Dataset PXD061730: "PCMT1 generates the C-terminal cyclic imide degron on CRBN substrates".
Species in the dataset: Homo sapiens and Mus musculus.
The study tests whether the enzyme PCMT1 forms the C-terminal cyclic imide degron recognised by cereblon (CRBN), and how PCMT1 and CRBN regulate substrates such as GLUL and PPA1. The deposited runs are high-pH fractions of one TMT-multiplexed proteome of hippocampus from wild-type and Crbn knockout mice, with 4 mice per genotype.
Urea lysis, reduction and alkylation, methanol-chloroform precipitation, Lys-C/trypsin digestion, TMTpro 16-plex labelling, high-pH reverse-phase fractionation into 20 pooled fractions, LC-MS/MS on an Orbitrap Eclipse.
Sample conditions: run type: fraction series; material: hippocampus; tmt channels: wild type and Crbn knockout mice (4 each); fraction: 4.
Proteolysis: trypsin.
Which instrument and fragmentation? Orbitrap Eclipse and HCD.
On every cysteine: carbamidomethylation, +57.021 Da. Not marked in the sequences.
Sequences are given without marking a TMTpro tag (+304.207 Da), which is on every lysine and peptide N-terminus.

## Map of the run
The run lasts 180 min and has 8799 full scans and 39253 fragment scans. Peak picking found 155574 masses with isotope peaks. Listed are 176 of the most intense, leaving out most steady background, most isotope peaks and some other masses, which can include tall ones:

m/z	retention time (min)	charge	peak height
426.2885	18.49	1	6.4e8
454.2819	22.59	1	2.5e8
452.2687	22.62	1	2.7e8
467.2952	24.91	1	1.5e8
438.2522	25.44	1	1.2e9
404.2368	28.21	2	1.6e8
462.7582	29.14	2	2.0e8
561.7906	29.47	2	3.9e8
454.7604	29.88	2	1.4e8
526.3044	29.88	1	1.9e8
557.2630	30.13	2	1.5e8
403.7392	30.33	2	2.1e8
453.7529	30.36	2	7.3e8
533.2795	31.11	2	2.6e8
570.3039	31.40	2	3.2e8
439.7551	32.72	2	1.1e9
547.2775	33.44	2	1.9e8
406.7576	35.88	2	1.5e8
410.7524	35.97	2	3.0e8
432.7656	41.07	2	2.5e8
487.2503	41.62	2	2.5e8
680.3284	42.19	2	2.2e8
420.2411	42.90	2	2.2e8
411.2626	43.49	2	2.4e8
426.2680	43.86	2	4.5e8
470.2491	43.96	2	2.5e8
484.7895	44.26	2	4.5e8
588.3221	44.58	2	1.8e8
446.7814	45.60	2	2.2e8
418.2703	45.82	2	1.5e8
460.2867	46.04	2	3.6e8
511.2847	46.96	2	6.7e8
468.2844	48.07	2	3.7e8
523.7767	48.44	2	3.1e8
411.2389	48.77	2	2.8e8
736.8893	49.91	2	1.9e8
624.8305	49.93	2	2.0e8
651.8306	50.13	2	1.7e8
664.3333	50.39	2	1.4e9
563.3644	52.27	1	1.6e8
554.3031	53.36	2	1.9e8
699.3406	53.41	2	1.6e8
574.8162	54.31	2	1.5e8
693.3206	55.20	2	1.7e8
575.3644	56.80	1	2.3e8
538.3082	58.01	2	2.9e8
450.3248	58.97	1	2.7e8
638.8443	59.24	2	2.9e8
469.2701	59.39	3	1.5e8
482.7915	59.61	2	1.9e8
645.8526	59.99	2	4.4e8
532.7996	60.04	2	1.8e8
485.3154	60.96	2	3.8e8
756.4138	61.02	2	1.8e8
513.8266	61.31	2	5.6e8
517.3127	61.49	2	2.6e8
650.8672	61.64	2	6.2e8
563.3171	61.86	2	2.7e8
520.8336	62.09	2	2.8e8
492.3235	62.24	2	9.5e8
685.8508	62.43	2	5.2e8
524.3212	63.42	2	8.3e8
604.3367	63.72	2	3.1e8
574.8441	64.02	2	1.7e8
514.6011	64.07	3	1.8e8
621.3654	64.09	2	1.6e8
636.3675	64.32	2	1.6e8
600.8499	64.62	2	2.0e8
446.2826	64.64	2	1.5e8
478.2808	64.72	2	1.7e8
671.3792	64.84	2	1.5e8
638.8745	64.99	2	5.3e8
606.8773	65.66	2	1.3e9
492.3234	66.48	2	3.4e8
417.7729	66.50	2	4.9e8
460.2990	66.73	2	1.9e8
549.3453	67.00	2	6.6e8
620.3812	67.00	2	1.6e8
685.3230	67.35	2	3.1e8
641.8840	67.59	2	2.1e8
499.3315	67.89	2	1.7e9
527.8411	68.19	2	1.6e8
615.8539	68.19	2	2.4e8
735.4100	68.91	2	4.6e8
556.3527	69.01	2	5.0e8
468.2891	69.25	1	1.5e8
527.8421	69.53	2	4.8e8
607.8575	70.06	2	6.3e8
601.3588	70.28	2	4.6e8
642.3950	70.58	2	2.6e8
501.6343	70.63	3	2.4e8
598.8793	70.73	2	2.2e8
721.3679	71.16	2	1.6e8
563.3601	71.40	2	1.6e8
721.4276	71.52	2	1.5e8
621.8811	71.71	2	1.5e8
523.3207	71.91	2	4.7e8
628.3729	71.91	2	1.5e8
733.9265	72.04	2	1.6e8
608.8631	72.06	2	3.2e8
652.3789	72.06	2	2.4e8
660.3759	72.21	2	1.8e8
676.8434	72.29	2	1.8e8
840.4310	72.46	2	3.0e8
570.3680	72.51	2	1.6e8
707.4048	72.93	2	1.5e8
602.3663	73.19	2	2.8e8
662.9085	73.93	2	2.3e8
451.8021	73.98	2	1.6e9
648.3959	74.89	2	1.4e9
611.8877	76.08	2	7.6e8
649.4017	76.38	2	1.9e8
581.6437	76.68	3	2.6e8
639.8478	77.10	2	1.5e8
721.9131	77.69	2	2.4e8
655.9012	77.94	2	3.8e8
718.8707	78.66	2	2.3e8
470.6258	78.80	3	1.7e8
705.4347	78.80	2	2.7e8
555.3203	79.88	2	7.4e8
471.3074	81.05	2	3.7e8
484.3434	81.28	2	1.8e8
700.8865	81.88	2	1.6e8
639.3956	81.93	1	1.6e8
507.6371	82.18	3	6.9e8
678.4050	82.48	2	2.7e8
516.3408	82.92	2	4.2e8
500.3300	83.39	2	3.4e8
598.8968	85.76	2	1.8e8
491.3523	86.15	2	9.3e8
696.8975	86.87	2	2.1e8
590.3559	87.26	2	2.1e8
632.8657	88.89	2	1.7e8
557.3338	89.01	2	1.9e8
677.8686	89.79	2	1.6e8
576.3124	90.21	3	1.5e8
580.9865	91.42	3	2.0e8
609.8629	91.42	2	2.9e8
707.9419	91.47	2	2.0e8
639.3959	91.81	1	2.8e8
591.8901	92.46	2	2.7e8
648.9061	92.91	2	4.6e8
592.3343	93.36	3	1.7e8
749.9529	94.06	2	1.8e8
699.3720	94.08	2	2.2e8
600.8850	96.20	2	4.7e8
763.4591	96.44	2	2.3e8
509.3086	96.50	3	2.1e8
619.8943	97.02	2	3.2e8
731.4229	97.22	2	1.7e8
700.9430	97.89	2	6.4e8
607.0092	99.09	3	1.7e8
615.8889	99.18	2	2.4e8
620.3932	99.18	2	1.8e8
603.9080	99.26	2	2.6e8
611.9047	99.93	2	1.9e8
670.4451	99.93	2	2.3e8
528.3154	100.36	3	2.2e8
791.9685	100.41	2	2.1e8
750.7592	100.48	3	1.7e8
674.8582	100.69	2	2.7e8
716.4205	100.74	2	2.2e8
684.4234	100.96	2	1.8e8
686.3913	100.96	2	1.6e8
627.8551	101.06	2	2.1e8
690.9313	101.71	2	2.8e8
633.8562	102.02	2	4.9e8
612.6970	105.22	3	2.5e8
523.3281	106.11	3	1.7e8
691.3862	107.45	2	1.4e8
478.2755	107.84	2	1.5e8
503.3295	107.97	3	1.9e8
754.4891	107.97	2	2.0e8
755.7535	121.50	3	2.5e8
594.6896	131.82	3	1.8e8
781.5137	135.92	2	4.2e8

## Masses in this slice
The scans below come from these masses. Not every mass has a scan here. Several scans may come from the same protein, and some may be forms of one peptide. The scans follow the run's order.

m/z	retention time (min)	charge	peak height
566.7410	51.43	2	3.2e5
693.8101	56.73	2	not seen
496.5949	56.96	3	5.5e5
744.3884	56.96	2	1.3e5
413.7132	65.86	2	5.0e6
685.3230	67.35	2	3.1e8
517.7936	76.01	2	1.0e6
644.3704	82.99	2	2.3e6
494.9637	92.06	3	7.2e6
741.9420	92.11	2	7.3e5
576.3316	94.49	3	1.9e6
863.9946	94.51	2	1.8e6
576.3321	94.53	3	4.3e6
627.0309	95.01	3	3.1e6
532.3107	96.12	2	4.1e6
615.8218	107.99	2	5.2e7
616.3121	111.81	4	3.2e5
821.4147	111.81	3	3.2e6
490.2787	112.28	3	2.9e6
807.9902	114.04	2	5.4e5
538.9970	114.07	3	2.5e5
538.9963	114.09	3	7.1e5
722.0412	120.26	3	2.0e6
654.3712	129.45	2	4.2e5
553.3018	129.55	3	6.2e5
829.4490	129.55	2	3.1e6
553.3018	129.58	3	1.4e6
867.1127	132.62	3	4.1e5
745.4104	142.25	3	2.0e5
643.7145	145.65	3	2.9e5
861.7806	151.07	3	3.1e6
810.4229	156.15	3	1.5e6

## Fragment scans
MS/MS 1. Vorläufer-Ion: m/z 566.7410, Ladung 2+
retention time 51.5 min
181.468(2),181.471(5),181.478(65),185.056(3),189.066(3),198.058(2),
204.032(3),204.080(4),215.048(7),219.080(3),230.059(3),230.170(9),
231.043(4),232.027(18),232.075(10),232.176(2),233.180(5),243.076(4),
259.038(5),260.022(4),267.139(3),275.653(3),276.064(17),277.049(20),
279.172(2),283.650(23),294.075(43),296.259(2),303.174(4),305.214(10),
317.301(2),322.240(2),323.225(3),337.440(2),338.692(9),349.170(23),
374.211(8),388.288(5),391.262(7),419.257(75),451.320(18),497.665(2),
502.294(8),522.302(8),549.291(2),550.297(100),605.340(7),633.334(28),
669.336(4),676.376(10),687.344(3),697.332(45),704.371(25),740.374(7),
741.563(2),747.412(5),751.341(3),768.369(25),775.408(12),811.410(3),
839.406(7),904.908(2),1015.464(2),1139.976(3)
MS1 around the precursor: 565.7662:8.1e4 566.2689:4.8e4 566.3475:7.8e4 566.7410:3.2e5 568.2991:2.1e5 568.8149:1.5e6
Best hit: NMM(ox)AACD
Estimated confidence: firm, 98%
Also possible: none close
Explained peaks: 204.080 int. AC-CO; 219.080 int. M(ox)A; 232.075 int. AC; 276.064 y2-H2O+; 294.075 y2+; 305.214 tag ion; 391.262 a1+; 419.257 b1+; 522.302 a2+; 550.297 b2+; 633.334 b3-CH4SO+; 669.336 a3+; 697.332 b3+; 704.371 b4-CH4SO+; 740.374 a4+; 751.341 b4-NH3+; 768.369 b4+; 775.408 b5-CH4SO+; 811.410 a5+; 839.406 b5+

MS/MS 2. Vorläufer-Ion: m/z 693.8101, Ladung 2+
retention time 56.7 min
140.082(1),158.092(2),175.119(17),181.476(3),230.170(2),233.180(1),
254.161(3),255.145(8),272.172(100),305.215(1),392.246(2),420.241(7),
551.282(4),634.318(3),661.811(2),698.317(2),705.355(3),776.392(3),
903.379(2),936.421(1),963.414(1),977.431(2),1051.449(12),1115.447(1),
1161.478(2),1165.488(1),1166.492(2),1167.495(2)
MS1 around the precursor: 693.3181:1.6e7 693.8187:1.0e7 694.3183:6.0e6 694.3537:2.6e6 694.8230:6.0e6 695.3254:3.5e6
Best hit: N(deam)MM(ox)AACDPR
Estimated confidence: firm, 98%
Also possible: none close
Explained peaks: 158.092 y1-NH3+; 175.119 y1+; 254.161 y2-H2O+; 255.145 y2-NH3+; 272.172 y2+; 305.215 tag ion; 392.246 a1+; 420.241 b1+; 551.282 b2+; 634.318 b3-CH4SO+; 661.811 prec-CH4SO++; 698.317 b3+; 705.355 b4-CH4SO+; 776.392 b5-CH4SO+; 903.379 y8-CH4SO+; 936.421 b6-CH4SO+; 1051.449 b7-CH4SO+; 1115.447 b7+

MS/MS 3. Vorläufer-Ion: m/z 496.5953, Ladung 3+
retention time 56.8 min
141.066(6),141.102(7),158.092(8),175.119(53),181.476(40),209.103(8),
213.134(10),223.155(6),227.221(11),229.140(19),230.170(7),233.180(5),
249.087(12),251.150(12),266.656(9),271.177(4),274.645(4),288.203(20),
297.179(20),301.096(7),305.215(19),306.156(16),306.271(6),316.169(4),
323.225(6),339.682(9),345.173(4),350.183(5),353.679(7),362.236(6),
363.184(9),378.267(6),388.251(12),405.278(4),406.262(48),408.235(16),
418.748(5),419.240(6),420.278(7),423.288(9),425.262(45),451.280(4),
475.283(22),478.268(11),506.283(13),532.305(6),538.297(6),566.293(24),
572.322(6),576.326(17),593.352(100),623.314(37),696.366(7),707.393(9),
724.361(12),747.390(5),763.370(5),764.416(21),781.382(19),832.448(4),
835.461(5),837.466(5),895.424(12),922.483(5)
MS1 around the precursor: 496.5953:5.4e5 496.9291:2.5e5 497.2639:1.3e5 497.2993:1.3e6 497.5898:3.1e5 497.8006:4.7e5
Best hit: TCGTGNPAHLR
Estimated confidence: firm, 99%
Also possible: none close
Explained peaks: 158.092 y1-NH3+; 175.119 y1+; 209.103 int. AH; 213.134 y3++; 223.155 int. HL-CO; 251.150 int. HL; 271.177 y2-NH3+; 288.203 y2+; 297.179 y5++; 305.215 tag ion; 306.156 int. PAH; 378.267 a1+; 406.262 b1+; 408.235 y3-NH3+; 419.240 int. PAHL; 425.262 y3+; 538.297 a2+; 566.293 b2+; 576.326 y5-NH3+; 593.352 y5+; 623.314 b3+; 696.366 a4+; 707.393 y6+; 724.361 b4+; 747.390 y7-NH3+; 763.370 b5-H2O+; 764.416 y7+; 781.382 b5+; 895.424 b6+; 922.483 y9+

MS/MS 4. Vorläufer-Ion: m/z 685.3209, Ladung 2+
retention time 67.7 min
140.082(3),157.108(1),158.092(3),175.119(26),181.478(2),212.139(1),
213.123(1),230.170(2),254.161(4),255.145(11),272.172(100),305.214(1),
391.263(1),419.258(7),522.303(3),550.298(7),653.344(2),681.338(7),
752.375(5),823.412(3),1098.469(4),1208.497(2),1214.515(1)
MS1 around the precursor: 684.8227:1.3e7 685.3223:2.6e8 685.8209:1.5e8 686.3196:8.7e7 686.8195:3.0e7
Against scan 2, the neutral mass is about 16.98 Da lighter. Shared peaks include that scan's y1+ and y2+. Shifted by that mass: scan 2's b3+ to 681.338, b7+ to 1098.469.
Best hit: NMMAACDPR
Estimated confidence: firm, 99%
Also possible: none close
Explained peaks: 157.108 y1-H2O+; 158.092 y1-NH3+; 175.119 y1+; 254.161 y2-H2O+; 255.145 y2-NH3+; 272.172 y2+; 305.214 tag ion; 391.263 a1+; 419.258 b1+; 522.303 a2+; 550.298 b2+; 653.344 a3+; 681.338 b3+; 752.375 b4+; 823.412 b5+; 1098.469 b7+

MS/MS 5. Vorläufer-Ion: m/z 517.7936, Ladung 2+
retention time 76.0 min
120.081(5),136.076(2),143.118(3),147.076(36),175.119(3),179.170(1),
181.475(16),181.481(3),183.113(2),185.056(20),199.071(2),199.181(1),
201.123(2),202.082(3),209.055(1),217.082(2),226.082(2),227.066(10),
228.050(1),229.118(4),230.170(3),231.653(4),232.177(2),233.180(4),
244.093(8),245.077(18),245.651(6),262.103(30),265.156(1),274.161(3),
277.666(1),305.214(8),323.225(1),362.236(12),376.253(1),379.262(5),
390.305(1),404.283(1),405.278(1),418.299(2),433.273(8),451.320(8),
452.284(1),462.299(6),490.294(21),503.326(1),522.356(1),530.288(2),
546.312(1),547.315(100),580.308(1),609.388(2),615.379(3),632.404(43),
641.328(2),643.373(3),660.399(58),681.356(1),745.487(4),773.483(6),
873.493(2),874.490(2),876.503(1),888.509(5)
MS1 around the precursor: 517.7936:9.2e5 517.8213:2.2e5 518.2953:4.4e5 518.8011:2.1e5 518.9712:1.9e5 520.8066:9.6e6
Best hit: GQGLLDQ
Estimated confidence: firm, 99%
Also possible: none close
Explained peaks: 147.076 y1+; 201.123 int. LD-CO; 229.118 int. LD; 244.093 y2-H2O+; 245.077 y2-NH3+; 262.103 y2+; 305.214 tag ion; 362.236 b1+; 462.299 a2+; 490.294 b2+; 530.288 b3-NH3+; 547.315 b3+; 632.404 a4+; 643.373 b4-NH3+; 660.399 b4+; 745.487 a5+; 773.483 b5+; 888.509 b6+

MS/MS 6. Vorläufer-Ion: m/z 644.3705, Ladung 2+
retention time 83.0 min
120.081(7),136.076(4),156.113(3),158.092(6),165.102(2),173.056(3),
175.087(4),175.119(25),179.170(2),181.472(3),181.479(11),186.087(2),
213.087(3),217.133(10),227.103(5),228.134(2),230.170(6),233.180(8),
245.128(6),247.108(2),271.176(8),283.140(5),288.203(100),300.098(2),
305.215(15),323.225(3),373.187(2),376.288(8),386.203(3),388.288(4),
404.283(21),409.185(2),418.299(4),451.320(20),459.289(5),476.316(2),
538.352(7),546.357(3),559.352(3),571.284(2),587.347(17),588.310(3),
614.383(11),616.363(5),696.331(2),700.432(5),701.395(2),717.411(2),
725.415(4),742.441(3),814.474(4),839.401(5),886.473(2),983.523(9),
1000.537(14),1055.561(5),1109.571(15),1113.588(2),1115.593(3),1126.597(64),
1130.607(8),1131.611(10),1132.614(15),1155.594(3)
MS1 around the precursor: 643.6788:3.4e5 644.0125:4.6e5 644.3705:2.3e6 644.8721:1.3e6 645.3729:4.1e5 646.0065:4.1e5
Best hit: PGQLNADLR
Estimated confidence: firm, 99%
Also possible: none close
Explained peaks: 158.092 y1-NH3+; 175.119 y1+; 271.176 y2-NH3+; 288.203 y2+; 305.215 tag ion; 386.203 y3-NH3+; 459.289 b2+; 559.352 a3+; 571.284 y5-NH3+; 587.347 b3+; 588.310 y5+; 700.432 b4+; 701.395 y6+; 814.474 b5+; 886.473 y8+; 1000.537 b7+

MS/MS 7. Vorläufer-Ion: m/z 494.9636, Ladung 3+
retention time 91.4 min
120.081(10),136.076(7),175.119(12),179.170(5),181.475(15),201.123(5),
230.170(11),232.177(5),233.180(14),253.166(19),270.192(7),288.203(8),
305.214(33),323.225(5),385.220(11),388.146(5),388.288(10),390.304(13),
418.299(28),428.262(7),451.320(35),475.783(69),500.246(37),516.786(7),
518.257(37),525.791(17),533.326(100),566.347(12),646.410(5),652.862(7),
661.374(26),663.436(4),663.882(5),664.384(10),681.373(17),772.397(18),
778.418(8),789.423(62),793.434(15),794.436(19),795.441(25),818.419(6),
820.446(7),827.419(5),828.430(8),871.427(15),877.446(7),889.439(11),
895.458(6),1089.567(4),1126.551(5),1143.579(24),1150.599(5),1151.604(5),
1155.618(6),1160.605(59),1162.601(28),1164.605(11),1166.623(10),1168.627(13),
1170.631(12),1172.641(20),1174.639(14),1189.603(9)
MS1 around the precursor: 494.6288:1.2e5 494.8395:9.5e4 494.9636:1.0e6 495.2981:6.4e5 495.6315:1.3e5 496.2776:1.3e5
Best hit: LDLRDDK
Estimated confidence: firm, 99%
Also possible: none close
Explained peaks: 305.214 tag ion; 385.220 int. DLR; 390.304 a1+; 418.299 b1+; 451.320 y1+; 475.783 y5++; 500.246 int. DLRD; 516.786 b6++; 533.326 b2+; 566.347 y2+; 646.410 b3+; 681.373 y3+; 820.446 y4-NH3+

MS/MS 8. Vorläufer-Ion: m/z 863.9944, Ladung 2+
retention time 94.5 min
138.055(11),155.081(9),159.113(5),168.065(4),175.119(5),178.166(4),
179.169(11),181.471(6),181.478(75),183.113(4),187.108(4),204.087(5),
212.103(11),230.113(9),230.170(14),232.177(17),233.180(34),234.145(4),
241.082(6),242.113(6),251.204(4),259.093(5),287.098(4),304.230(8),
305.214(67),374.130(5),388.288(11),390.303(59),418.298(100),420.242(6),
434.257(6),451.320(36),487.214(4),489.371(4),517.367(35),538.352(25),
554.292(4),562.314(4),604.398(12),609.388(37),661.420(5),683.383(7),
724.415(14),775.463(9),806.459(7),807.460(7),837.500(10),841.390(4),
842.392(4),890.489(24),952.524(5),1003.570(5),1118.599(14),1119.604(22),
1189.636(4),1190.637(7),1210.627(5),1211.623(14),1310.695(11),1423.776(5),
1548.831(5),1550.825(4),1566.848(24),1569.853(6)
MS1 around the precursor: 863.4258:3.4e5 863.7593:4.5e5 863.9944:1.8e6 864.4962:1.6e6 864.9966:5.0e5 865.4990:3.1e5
Best hit: IVSGNDLDASK
Estimated confidence: firm, 99%
Also possible: none close
Explained peaks: 159.113 int. VS-CO; 187.108 int. VS; 287.098 int. GND; 305.214 tag ion; 374.130 int. SGND; 390.303 a1+; 418.298 b1+; 451.320 y1+; 489.371 a2+; 517.367 b2+; 538.352 y2+; 604.398 b3+; 609.388 y3+; 661.420 b4+; 724.415 y4+; 775.463 b5+; 837.500 y5+; 890.489 b6+; 952.524 y6+; 1003.570 b7+; 1118.599 b8+; 1189.636 b9+; 1210.627 y9+

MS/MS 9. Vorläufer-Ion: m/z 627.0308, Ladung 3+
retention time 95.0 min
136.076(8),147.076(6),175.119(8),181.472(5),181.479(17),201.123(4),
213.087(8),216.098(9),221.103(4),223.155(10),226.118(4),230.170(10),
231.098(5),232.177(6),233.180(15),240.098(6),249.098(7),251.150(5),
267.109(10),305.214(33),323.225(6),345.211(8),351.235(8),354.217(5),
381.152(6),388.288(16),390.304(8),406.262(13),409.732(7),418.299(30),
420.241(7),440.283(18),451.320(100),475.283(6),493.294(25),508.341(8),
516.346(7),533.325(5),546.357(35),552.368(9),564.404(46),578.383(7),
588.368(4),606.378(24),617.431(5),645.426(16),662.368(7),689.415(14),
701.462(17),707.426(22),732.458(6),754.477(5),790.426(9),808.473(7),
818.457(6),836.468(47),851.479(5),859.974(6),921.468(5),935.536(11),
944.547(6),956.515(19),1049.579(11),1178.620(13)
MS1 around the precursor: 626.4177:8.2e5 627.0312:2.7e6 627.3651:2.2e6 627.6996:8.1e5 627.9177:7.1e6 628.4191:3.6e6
Best hit: TSITEVNEHIK
Estimated confidence: firm, 99%
Also possible: none close
Explained peaks: 201.123 int. SI; 213.087 int. TE-H2O; 223.155 int. HI-CO; 231.098 int. TE; 249.098 int. EH-H2O; 251.150 int. HI; 267.109 int. EH; 305.214 tag ion; 351.235 y3++; 381.152 int. NEH; 406.262 b1+; 451.320 y1+; 475.283 b2-H2O+; 493.294 b2+; 564.404 y2+; 578.383 a3+; 588.368 b3-H2O+; 606.378 b3+; 689.415 b4-H2O+; 701.462 y3+; 707.426 b4+; 808.473 a5+; 818.457 b5-H2O+; 836.468 b5+; 935.536 b6+; 944.547 y5+; 1049.579 b7+; 1178.620 b8+

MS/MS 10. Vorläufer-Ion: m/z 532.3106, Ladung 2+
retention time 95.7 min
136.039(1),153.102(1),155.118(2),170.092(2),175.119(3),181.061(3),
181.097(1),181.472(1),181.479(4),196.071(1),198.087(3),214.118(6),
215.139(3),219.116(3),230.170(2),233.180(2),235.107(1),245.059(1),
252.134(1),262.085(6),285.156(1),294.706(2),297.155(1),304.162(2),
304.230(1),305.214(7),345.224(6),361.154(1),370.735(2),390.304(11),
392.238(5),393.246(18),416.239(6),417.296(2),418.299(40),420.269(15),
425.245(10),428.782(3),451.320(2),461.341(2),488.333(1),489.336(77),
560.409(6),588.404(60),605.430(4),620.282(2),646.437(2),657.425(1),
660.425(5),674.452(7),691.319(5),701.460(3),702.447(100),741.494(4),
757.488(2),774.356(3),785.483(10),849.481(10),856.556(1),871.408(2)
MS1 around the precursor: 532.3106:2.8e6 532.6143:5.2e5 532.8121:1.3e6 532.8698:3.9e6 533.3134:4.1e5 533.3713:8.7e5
Best hit: LAVNM(ox)VP
Estimated confidence: good, 90%
Also possible: none close
Explained peaks: 214.118 int. VN; 215.139 y2+; 262.085 int. NM(ox); 285.156 int. AVN; 305.214 tag ion; 361.154 int. VNM(ox); 390.304 a1+; 418.299 b1+; 461.341 a2+; 489.336 b2+; 560.409 a3+; 588.404 b3+; 674.452 a4+; 702.447 b4+; 785.483 b5-CH4SO+; 849.481 b5+

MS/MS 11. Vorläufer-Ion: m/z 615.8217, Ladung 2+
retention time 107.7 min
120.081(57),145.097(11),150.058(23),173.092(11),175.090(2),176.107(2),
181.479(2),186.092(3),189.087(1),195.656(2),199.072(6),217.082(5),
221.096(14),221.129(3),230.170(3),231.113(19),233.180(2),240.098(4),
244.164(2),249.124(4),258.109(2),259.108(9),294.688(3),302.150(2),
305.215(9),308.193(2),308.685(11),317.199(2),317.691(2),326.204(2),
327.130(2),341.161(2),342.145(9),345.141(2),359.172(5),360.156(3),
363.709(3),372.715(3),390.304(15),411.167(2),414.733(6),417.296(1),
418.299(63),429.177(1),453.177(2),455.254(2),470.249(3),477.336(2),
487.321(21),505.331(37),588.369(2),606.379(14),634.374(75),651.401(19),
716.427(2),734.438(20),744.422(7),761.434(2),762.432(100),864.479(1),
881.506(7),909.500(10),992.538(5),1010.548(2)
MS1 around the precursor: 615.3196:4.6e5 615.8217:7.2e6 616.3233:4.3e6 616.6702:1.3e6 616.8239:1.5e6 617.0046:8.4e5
Best hit: ISEQFTAM
Estimated confidence: firm, 99%
Also possible: none close
Explained peaks: 120.081 immonium F; 145.097 int. TA-CO; 150.058 y1+; 173.092 int. TA; 189.087 int. SE-CO; 199.072 int. SE-H2O; 217.082 int. SE; 221.096 y2+; 221.129 int. FT-CO; 231.113 int. FT-H2O; 240.098 int. EQ-H2O; 249.124 int. FT; 258.109 int. EQ; 305.215 tag ion; 327.130 int. SEQ-H2O; 345.141 int. SEQ; 390.304 a1+; 418.299 b1+; 477.336 a2+; 487.321 b2-H2O+; 505.331 b2+; 606.379 a3+; 634.374 b3+; 734.438 a4+; 744.422 b4-H2O+; 762.432 b4+; 881.506 a5+; 909.500 b5+; 992.538 b6-H2O+; 1010.548 b6+

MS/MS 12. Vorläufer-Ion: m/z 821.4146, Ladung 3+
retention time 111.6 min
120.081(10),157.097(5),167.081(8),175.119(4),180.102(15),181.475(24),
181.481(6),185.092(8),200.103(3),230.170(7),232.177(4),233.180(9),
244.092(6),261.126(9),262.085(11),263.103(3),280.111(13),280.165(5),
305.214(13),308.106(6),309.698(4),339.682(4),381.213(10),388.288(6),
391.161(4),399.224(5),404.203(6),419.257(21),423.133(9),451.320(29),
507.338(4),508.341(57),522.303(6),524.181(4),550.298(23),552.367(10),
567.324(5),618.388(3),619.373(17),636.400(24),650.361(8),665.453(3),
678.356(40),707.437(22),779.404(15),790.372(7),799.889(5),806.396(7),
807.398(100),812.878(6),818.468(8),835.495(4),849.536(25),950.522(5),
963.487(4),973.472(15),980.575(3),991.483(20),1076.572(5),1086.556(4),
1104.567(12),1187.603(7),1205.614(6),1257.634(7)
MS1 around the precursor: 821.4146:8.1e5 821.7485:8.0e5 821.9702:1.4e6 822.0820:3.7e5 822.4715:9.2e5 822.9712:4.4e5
Best hit: NMQEPSLTCFDQAQGK
Estimated confidence: firm, 99%
Also possible: none close
Explained peaks: 120.081 immonium F; 157.097 int. PS-CO; 167.081 int. PS-H2O; 185.092 int. PS; 200.103 int. QA; 244.092 int. DQ; 262.085 int. TC; 263.103 int. FD; 280.111 int. CF-CO; 305.214 tag ion; 308.106 int. CF; 391.161 int. FDQ; 399.224 int. PSLT; 419.257 b1+; 423.133 int. CFD; 451.320 y1+; 508.341 y2+; 522.303 a2+; 524.181 int. TCFD; 550.298 b2+; 618.388 y3-H2O+; 619.373 y3-NH3+; 636.400 y3+; 650.361 a3+; 678.356 b3+; 707.437 y4+; 779.404 a4+; 790.372 b4-NH3+; 807.398 b4+; 818.468 y5-NH3+; 835.495 y5+; 950.522 y6+; 963.487 a6+; 973.472 b6-H2O+; 991.483 b6+; 1076.572 a7+; 1086.556 b7-H2O+; 1104.567 b7+; 1187.603 b8-H2O+; 1205.614 b8+

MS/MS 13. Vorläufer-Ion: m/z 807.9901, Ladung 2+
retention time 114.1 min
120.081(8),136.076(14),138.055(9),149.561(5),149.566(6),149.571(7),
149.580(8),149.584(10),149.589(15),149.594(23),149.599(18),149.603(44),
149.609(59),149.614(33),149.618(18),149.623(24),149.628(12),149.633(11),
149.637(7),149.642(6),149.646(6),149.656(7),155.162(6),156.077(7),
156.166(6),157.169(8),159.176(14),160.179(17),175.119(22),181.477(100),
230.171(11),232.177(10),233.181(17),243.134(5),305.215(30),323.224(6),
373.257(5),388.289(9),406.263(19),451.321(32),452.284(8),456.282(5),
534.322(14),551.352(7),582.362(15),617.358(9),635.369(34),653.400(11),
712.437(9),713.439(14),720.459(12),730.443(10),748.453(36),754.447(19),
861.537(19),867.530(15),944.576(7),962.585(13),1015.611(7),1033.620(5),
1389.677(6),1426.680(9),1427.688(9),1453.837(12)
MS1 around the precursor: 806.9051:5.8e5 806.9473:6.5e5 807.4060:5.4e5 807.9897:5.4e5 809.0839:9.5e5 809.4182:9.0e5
Best hit: TQTIITAMK
Estimated confidence: firm, 99%
Also possible: none close
Explained peaks: 305.215 tag ion; 406.263 b1+; 451.321 y1+; 456.282 int. QTII; 534.322 b2+; 582.362 y2+; 617.358 b3-H2O+; 635.369 b3+; 653.400 y3+; 720.459 a4+; 730.443 b4-H2O+; 748.453 b4+; 754.447 y4+; 861.537 b5+; 867.530 y5+; 944.576 b6-H2O+; 962.585 b6+; 1015.611 b7-H2O+; 1033.620 b7+

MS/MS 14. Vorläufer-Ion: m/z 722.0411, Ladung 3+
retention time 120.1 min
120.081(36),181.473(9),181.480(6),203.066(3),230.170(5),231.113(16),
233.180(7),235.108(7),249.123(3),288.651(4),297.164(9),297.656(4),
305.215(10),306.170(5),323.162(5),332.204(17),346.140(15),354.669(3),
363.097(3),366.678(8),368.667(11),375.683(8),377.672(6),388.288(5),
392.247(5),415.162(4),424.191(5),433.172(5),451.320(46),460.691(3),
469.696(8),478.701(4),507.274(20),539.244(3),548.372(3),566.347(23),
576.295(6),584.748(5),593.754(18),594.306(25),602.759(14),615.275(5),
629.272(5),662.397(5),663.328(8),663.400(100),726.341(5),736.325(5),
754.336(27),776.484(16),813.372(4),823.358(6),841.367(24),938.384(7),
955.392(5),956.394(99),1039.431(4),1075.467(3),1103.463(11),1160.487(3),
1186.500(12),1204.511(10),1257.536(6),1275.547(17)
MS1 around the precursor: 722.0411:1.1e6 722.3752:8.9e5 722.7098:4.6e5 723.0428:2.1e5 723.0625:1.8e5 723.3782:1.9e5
Best hit: SDSCSDFTAILPDK
Estimated confidence: firm, 99%
Also possible: none close
Explained peaks: 120.081 immonium F; 203.066 int. DS; 231.113 int. FT-H2O; 249.123 int. FT; 305.215 tag ion; 332.204 y3++; 363.097 int. DSC; 392.247 b1+; 451.320 y1+; 507.274 b2+; 566.347 y2+; 576.295 b3-H2O+; 594.306 b3+; 663.400 y3+; 726.341 a4+; 736.325 b4-H2O+; 754.336 b4+; 776.484 y4+; 813.372 a5+; 823.358 b5-H2O+; 841.367 b5+; 938.384 b6-H2O+; 956.394 b6+; 1075.467 a7+; 1103.463 b7+; 1186.500 b8-H2O+; 1204.511 b8+; 1257.536 b9-H2O+; 1275.547 b9+

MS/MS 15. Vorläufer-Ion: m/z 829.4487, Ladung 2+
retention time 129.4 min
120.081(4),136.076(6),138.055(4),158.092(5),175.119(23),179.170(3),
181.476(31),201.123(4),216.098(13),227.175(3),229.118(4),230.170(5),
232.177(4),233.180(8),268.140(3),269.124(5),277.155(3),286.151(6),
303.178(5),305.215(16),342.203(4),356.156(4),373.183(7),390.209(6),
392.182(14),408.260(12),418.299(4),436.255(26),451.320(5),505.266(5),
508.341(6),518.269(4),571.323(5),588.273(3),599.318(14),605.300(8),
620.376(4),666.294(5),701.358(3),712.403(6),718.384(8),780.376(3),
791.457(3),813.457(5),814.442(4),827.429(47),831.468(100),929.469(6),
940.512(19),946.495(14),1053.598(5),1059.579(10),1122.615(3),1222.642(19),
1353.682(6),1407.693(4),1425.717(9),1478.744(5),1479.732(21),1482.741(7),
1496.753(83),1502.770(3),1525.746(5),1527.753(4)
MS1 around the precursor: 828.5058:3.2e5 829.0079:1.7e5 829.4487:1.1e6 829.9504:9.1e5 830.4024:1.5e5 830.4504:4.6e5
Best hit: MYLDLLSQSQR
Estimated confidence: firm, 99%
Also possible: none close
Explained peaks: 136.076 immonium Y; 158.092 y1-NH3+; 175.119 y1+; 201.123 int. LS; 216.098 int. SQ; 227.175 int. LL; 229.118 int. LD; 277.155 int. YL; 286.151 y2-NH3+; 303.178 y2+; 305.215 tag ion; 342.203 int. LDL; 373.183 y3-NH3+; 390.209 y3+; 392.182 int. YLD; 408.260 a1+; 436.255 b1+; 505.266 int. YLDL; 518.269 y4+; 571.323 a2+; 588.273 y5-NH3+; 599.318 b2+; 605.300 y5+; 701.358 y6-NH3+; 712.403 b3+; 718.384 y6+; 813.457 y7-H2O+; 814.442 y7-NH3+; 827.429 b4+; 831.468 y7+; 929.469 y8-NH3+; 940.512 b5+; 946.495 y8+; 1053.598 b6+; 1059.579 y9+; 1122.615 b7-H2O+; 1222.642 y10+

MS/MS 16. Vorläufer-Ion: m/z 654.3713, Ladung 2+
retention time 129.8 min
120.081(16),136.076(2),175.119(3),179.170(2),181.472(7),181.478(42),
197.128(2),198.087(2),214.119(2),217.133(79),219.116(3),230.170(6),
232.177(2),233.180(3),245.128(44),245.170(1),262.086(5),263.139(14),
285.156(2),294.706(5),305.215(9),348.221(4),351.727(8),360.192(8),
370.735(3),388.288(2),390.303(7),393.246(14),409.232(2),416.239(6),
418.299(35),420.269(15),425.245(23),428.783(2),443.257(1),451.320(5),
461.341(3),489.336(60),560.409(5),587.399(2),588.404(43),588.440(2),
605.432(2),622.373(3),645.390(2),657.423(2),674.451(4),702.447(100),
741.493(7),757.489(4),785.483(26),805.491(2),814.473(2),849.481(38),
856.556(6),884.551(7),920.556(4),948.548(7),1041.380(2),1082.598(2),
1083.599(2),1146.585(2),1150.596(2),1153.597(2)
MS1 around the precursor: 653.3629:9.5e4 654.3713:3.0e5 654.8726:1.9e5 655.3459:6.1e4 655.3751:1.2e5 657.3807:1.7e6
Relative to scan 10, this peptide measures about 244.12 Da heavier. Recurring here: scan 10's b1+, b2+, b3+, b4+ and b5+.
Best hit: LAVNM(ox)VPFP
Estimated confidence: firm, 99%
Also possible: none close
Explained peaks: 120.081 immonium F; 197.128 int. VP; 214.119 int. VN; 245.128 y2-H2O+; 262.086 int. NM(ox); 263.139 y2+; 285.156 int. AVN; 305.215 tag ion; 360.192 y3+; 390.303 a1+; 418.299 b1+; 461.341 a2+; 489.336 b2+; 560.409 a3+; 588.404 b3+; 622.373 prec-CH4SO++; 674.451 a4+; 702.447 b4+; 785.483 b5-CH4SO+; 849.481 b5+; 884.551 b6-CH4SO+; 920.556 a6+; 948.548 b6+

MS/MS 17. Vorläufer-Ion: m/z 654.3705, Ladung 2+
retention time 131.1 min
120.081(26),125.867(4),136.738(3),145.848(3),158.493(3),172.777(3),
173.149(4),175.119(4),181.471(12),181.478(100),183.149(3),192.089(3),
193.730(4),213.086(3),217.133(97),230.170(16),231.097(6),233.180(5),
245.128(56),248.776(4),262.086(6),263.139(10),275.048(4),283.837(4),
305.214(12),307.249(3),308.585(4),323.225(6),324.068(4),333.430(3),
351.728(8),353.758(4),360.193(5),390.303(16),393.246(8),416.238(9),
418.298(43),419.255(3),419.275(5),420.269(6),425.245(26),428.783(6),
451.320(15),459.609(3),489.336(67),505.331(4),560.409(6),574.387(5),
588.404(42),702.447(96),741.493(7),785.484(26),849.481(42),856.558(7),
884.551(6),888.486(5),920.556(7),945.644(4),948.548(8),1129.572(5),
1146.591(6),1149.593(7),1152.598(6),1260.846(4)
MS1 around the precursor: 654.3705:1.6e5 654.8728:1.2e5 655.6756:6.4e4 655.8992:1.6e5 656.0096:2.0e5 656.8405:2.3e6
The same precursor as scan 16. Recurring here: scan 16's b1+, b2+, b3+, b4+, b5+, b6+, y2+ and y3+.
Best hit: LAVNM(ox)VPFP
Estimated confidence: firm, 99%
Also possible: none close
Explained peaks: 120.081 immonium F; 245.128 y2-H2O+; 263.139 y2+; 305.214 tag ion; 360.193 y3+; 390.303 a1+; 418.298 b1+; 489.336 b2+; 560.409 a3+; 588.404 b3+; 702.447 b4+; 785.484 b5-CH4SO+; 849.481 b5+; 884.551 b6-CH4SO+; 920.556 a6+; 948.548 b6+

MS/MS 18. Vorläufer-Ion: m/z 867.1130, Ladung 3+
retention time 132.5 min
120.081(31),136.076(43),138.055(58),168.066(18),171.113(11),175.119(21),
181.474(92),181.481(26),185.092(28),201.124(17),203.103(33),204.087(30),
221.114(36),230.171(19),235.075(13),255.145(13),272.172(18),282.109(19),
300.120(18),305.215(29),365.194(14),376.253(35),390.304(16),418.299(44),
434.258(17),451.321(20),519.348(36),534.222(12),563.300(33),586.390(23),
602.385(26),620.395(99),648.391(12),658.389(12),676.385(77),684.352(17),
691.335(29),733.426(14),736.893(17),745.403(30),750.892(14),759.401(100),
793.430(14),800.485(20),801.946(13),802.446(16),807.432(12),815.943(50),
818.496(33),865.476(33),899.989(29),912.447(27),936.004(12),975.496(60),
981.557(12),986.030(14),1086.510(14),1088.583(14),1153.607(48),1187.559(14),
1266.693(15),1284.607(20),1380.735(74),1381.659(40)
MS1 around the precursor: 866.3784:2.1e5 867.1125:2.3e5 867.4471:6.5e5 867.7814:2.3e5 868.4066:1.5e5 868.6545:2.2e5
Best hit: LTTPTYGDLNHLVSATM(ox)SGVTT
Estimated confidence: firm, 99%
Also possible: none close
Explained peaks: 136.076 immonium Y; 201.124 int. VT; 203.103 y2-H2O+; 221.114 y2+; 235.075 int. M(ox)S; 305.215 tag ion; 365.194 int. LNH; 390.304 a1+; 418.299 b1+; 519.348 b2+; 534.222 int. PTYGD; 602.385 b3-H2O+; 620.395 b3+; 750.892 b11-NH3++; 759.401 b11++; 800.485 b5-H2O+; 807.432 b12-NH3++; 815.943 b12++; 818.496 b5+; 865.476 b13++; 899.989 b14-H2O++; 936.004 b15-NH3++; 981.557 b6+; 986.030 b16-H2O++; 1153.607 b8+; 1266.693 b9+; 1380.735 b10+

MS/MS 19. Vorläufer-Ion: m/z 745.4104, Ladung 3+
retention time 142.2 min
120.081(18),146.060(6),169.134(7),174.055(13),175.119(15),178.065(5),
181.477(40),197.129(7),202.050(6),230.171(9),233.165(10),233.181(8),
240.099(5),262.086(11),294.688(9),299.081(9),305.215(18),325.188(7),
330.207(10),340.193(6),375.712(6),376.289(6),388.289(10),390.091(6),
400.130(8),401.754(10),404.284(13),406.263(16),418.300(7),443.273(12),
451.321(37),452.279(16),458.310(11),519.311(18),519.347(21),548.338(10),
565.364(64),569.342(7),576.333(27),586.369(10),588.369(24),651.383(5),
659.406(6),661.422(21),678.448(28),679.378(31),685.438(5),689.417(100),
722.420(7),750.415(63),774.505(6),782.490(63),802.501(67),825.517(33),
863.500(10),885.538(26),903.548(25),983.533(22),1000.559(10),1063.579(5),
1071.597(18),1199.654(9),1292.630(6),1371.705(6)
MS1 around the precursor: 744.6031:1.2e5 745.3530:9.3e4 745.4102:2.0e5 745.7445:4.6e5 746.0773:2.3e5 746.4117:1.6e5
Best hit: VDGLLTCCSVFINK
Estimated confidence: firm, 99%
Also possible: none close
Explained peaks: 120.081 immonium F; 262.086 int. TC; 305.215 tag ion; 376.289 a1+; 404.284 b1+; 451.321 y1+; 519.311 b2+; 548.338 a3+; 565.364 y2+; 576.333 b3+; 661.422 y3-NH3+; 678.448 y3+; 689.417 b4+; 774.505 a5+; 802.501 b5+; 825.517 y4+; 885.538 b6-H2O+; 903.548 b6+; 1063.579 b7+; 1292.630 b9-H2O+

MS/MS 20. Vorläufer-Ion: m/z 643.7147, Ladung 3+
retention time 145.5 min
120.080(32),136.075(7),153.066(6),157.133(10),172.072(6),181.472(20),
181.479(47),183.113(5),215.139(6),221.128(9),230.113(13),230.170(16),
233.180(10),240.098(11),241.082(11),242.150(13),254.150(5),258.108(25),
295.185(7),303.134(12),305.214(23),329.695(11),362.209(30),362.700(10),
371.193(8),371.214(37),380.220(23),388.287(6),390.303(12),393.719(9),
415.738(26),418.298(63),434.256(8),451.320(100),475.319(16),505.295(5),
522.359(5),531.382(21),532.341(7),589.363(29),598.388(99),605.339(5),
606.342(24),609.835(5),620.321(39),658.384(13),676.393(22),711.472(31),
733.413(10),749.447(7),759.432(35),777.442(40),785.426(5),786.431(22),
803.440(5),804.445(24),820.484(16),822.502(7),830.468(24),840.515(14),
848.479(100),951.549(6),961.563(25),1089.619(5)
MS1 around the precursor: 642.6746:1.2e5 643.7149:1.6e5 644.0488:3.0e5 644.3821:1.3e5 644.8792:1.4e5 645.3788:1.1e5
Best hit: IGNSTAIQELFK
Estimated confidence: firm, 99%
Also possible: none close
Explained peaks: 120.080 immonium F; 172.072 int. GN; 230.113 int. QE-CO; 240.098 int. QE-H2O; 242.150 int. IQ; 258.108 int. QE; 305.214 tag ion; 371.193 int. IQE; 390.303 a1+; 418.298 b1+; 451.320 y1+; 475.319 b2+; 589.363 b3+; 598.388 y2+; 658.384 b4-H2O+; 676.393 b4+; 711.472 y3+; 749.447 a5+; 759.432 b5-H2O+; 777.442 b5+; 820.484 a6+; 822.502 y4-H2O+; 830.468 b6-H2O+; 840.515 y4+; 848.479 b6+; 951.549 y5-NH3+; 961.563 b7+; 1089.619 b8+

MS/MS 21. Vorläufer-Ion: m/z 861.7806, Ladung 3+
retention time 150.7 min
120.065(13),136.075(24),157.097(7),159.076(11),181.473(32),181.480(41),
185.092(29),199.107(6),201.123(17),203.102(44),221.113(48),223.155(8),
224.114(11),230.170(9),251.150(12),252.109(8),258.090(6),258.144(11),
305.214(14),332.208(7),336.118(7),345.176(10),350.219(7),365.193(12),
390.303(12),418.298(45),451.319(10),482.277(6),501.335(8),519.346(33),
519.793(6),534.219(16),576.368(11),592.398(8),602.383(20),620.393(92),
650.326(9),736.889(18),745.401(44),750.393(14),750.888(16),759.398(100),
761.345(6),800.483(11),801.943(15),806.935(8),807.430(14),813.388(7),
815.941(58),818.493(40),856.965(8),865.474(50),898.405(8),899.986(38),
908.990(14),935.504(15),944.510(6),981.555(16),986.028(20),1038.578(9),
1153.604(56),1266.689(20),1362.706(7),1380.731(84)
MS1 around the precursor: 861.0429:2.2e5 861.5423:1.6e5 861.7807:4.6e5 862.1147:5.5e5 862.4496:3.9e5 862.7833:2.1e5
Against scan 18, this peptide measures about 16.00 Da lighter. Shared peaks include scan 18's b6+, b8+, b9+, b10+, b11++, b12++, b13++ and y2+.
Best hit: LTTPTYGDLNHLVSATMSGVTT
Estimated confidence: firm, 99%
Also possible: none close
Explained peaks: 120.065 y1+; 136.075 immonium Y; 157.097 int. GV; 159.076 int. SA; 199.107 int. TP; 201.123 int. VT; 203.102 y2-H2O+; 221.113 y2+; 223.155 int. HL-CO; 224.114 int. NH-CO; 251.150 int. HL; 252.109 int. NH; 258.144 int. VSA; 305.214 tag ion; 336.118 int. YGD; 345.176 int. SGVT; 350.219 int. HLV; 365.193 int. LNH; 390.303 a1+; 418.298 b1+; 501.335 b2-H2O+; 519.346 b2+; 534.219 int. PTYGD; 592.398 a3+; 602.383 b3-H2O+; 620.393 b3+; 650.326 y13-H2O++; 750.393 b11-H2O++; 750.888 b11-NH3++; 759.398 b11++; 800.483 b5-H2O+; 806.935 b12-H2O++; 807.430 b12-NH3++; 815.941 b12++; 818.493 b5+; 856.965 b13-NH3++; 865.474 b13++; 899.986 b14-H2O++; 908.990 b14++; 935.504 b15-H2O++; 944.510 b15++; 981.555 b6+; 986.028 b16-H2O++; 1038.578 b7+; 1153.604 b8+; 1266.689 b9+; 1380.731 b10+

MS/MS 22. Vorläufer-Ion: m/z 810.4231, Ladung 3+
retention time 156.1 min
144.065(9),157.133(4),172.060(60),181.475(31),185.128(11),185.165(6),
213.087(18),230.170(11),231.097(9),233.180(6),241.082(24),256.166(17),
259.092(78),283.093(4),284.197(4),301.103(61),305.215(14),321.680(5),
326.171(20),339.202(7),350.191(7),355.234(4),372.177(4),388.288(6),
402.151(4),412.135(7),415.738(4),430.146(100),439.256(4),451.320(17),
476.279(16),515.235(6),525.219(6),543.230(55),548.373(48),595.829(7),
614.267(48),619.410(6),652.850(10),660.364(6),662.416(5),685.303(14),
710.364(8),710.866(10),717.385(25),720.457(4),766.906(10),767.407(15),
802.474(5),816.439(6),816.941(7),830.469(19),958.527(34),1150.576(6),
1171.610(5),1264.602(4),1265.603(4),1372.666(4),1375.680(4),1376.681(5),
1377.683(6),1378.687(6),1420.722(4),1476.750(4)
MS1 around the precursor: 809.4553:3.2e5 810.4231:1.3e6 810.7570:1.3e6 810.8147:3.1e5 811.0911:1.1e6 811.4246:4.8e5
Best hit: PTTTATTTASTGSTATPTSTLR
Estimated confidence: speculative, 20%
Also possible: M(ox)FVDVPDNTVILDEMTLR at M+1 - speculative, 15%; YGGDVLAGPGGGGGLGPVDVPSAR - speculative, 15%; another sequence or form - tentative, 50%
The evidence is split between these peptides.
Explained peaks (best match): 305.215 tag ion; 476.279 y4+

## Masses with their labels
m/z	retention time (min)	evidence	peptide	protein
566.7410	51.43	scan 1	NMM(ox)AACD	Tubb4b (or a close relative)
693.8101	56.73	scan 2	N(deam)MM(ox)AACDPR	Tubb4b (or a close relative)
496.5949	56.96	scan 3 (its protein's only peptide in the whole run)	TCGTGNPAHLR	Dzank1 (rests on one peptide)
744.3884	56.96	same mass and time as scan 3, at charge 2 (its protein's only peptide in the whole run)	TCGTGNPAHLR	Dzank1 (rests on one peptide)
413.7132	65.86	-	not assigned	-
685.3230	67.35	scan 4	NMMAACDPR	Tubb4b (or a close relative)
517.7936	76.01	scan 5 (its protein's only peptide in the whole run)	GQGLLDQ	Sestd1 (rests on one peptide)
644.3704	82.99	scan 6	PGQLNADLR	Tubb4b (or a close relative)
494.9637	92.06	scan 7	LDLRDDK	Rac1 (or a close relative)
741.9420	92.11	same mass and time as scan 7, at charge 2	LDLRDDK	Rac1 (or a close relative)
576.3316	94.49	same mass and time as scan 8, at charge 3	IVSGNDLDASK	Unc13c
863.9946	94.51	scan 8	IVSGNDLDASK	Unc13c
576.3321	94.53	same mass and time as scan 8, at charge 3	IVSGNDLDASK	Unc13c
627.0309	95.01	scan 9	TSITEVNEHIK	Unc13c
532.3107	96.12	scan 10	LAVNM(ox)VP	Tubb4b (or a close relative)
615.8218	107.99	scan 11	ISEQFTAM	Tubb4b (or a close relative)
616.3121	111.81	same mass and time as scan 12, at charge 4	NMQEPSLTCFDQAQGK	Rgs8
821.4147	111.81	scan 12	NMQEPSLTCFDQAQGK	Rgs8
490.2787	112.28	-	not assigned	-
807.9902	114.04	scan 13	TQTIITAMK	Unc13c
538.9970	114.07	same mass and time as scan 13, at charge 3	TQTIITAMK	Unc13c
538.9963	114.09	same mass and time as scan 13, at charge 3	TQTIITAMK	Unc13c
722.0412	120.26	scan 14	SDSCSDFTAILPDK	Rgs8
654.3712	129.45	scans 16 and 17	LAVNM(ox)VPFP	Tubb4b (or a close relative)
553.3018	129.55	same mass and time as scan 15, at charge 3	MYLDLLSQSQR	Rgs8
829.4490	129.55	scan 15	MYLDLLSQSQR	Rgs8
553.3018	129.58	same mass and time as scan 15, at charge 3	MYLDLLSQSQR	Rgs8
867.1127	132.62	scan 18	LTTPTYGDLNHLVSATM(ox)SGVTT	Tubb4b (or a close relative)
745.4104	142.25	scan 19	VDGLLTCCSVFINK	Ddah1
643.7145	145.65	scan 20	IGNSTAIQELFK	Tubb4b (or a close relative)
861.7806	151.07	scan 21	LTTPTYGDLNHLVSATMSGVTT	Tubb4b (or a close relative)
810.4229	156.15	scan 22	PTTTATTTASTGSTATPTSTLR (only a guess)	-

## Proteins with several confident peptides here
- Scans 1, 2, 4, 6, 10, 11, 16, 17, 18, 20 and 21: 8 peptides of Tubulin beta-4B chain (Tubb4b, P68372). These scans cover residues 217-238, 243-251, 253-261, 298-306, 368-379 and 381-388 of its 445 residues. Each could also come from a close relative.
- Scans 8, 9 and 13: 3 peptides of Protein unc-13 homolog C (Unc13c, Q8K0T7). These scans cover residues 889-899, 1001-1011 and 1160-1168 of its 2210 residues.
- Scans 12, 14 and 15: 3 peptides of Regulator of G-protein signaling 8 (Rgs8, Q8BXT1). These scans cover residues 24-37, 134-149 and 167-177 of its 180 residues.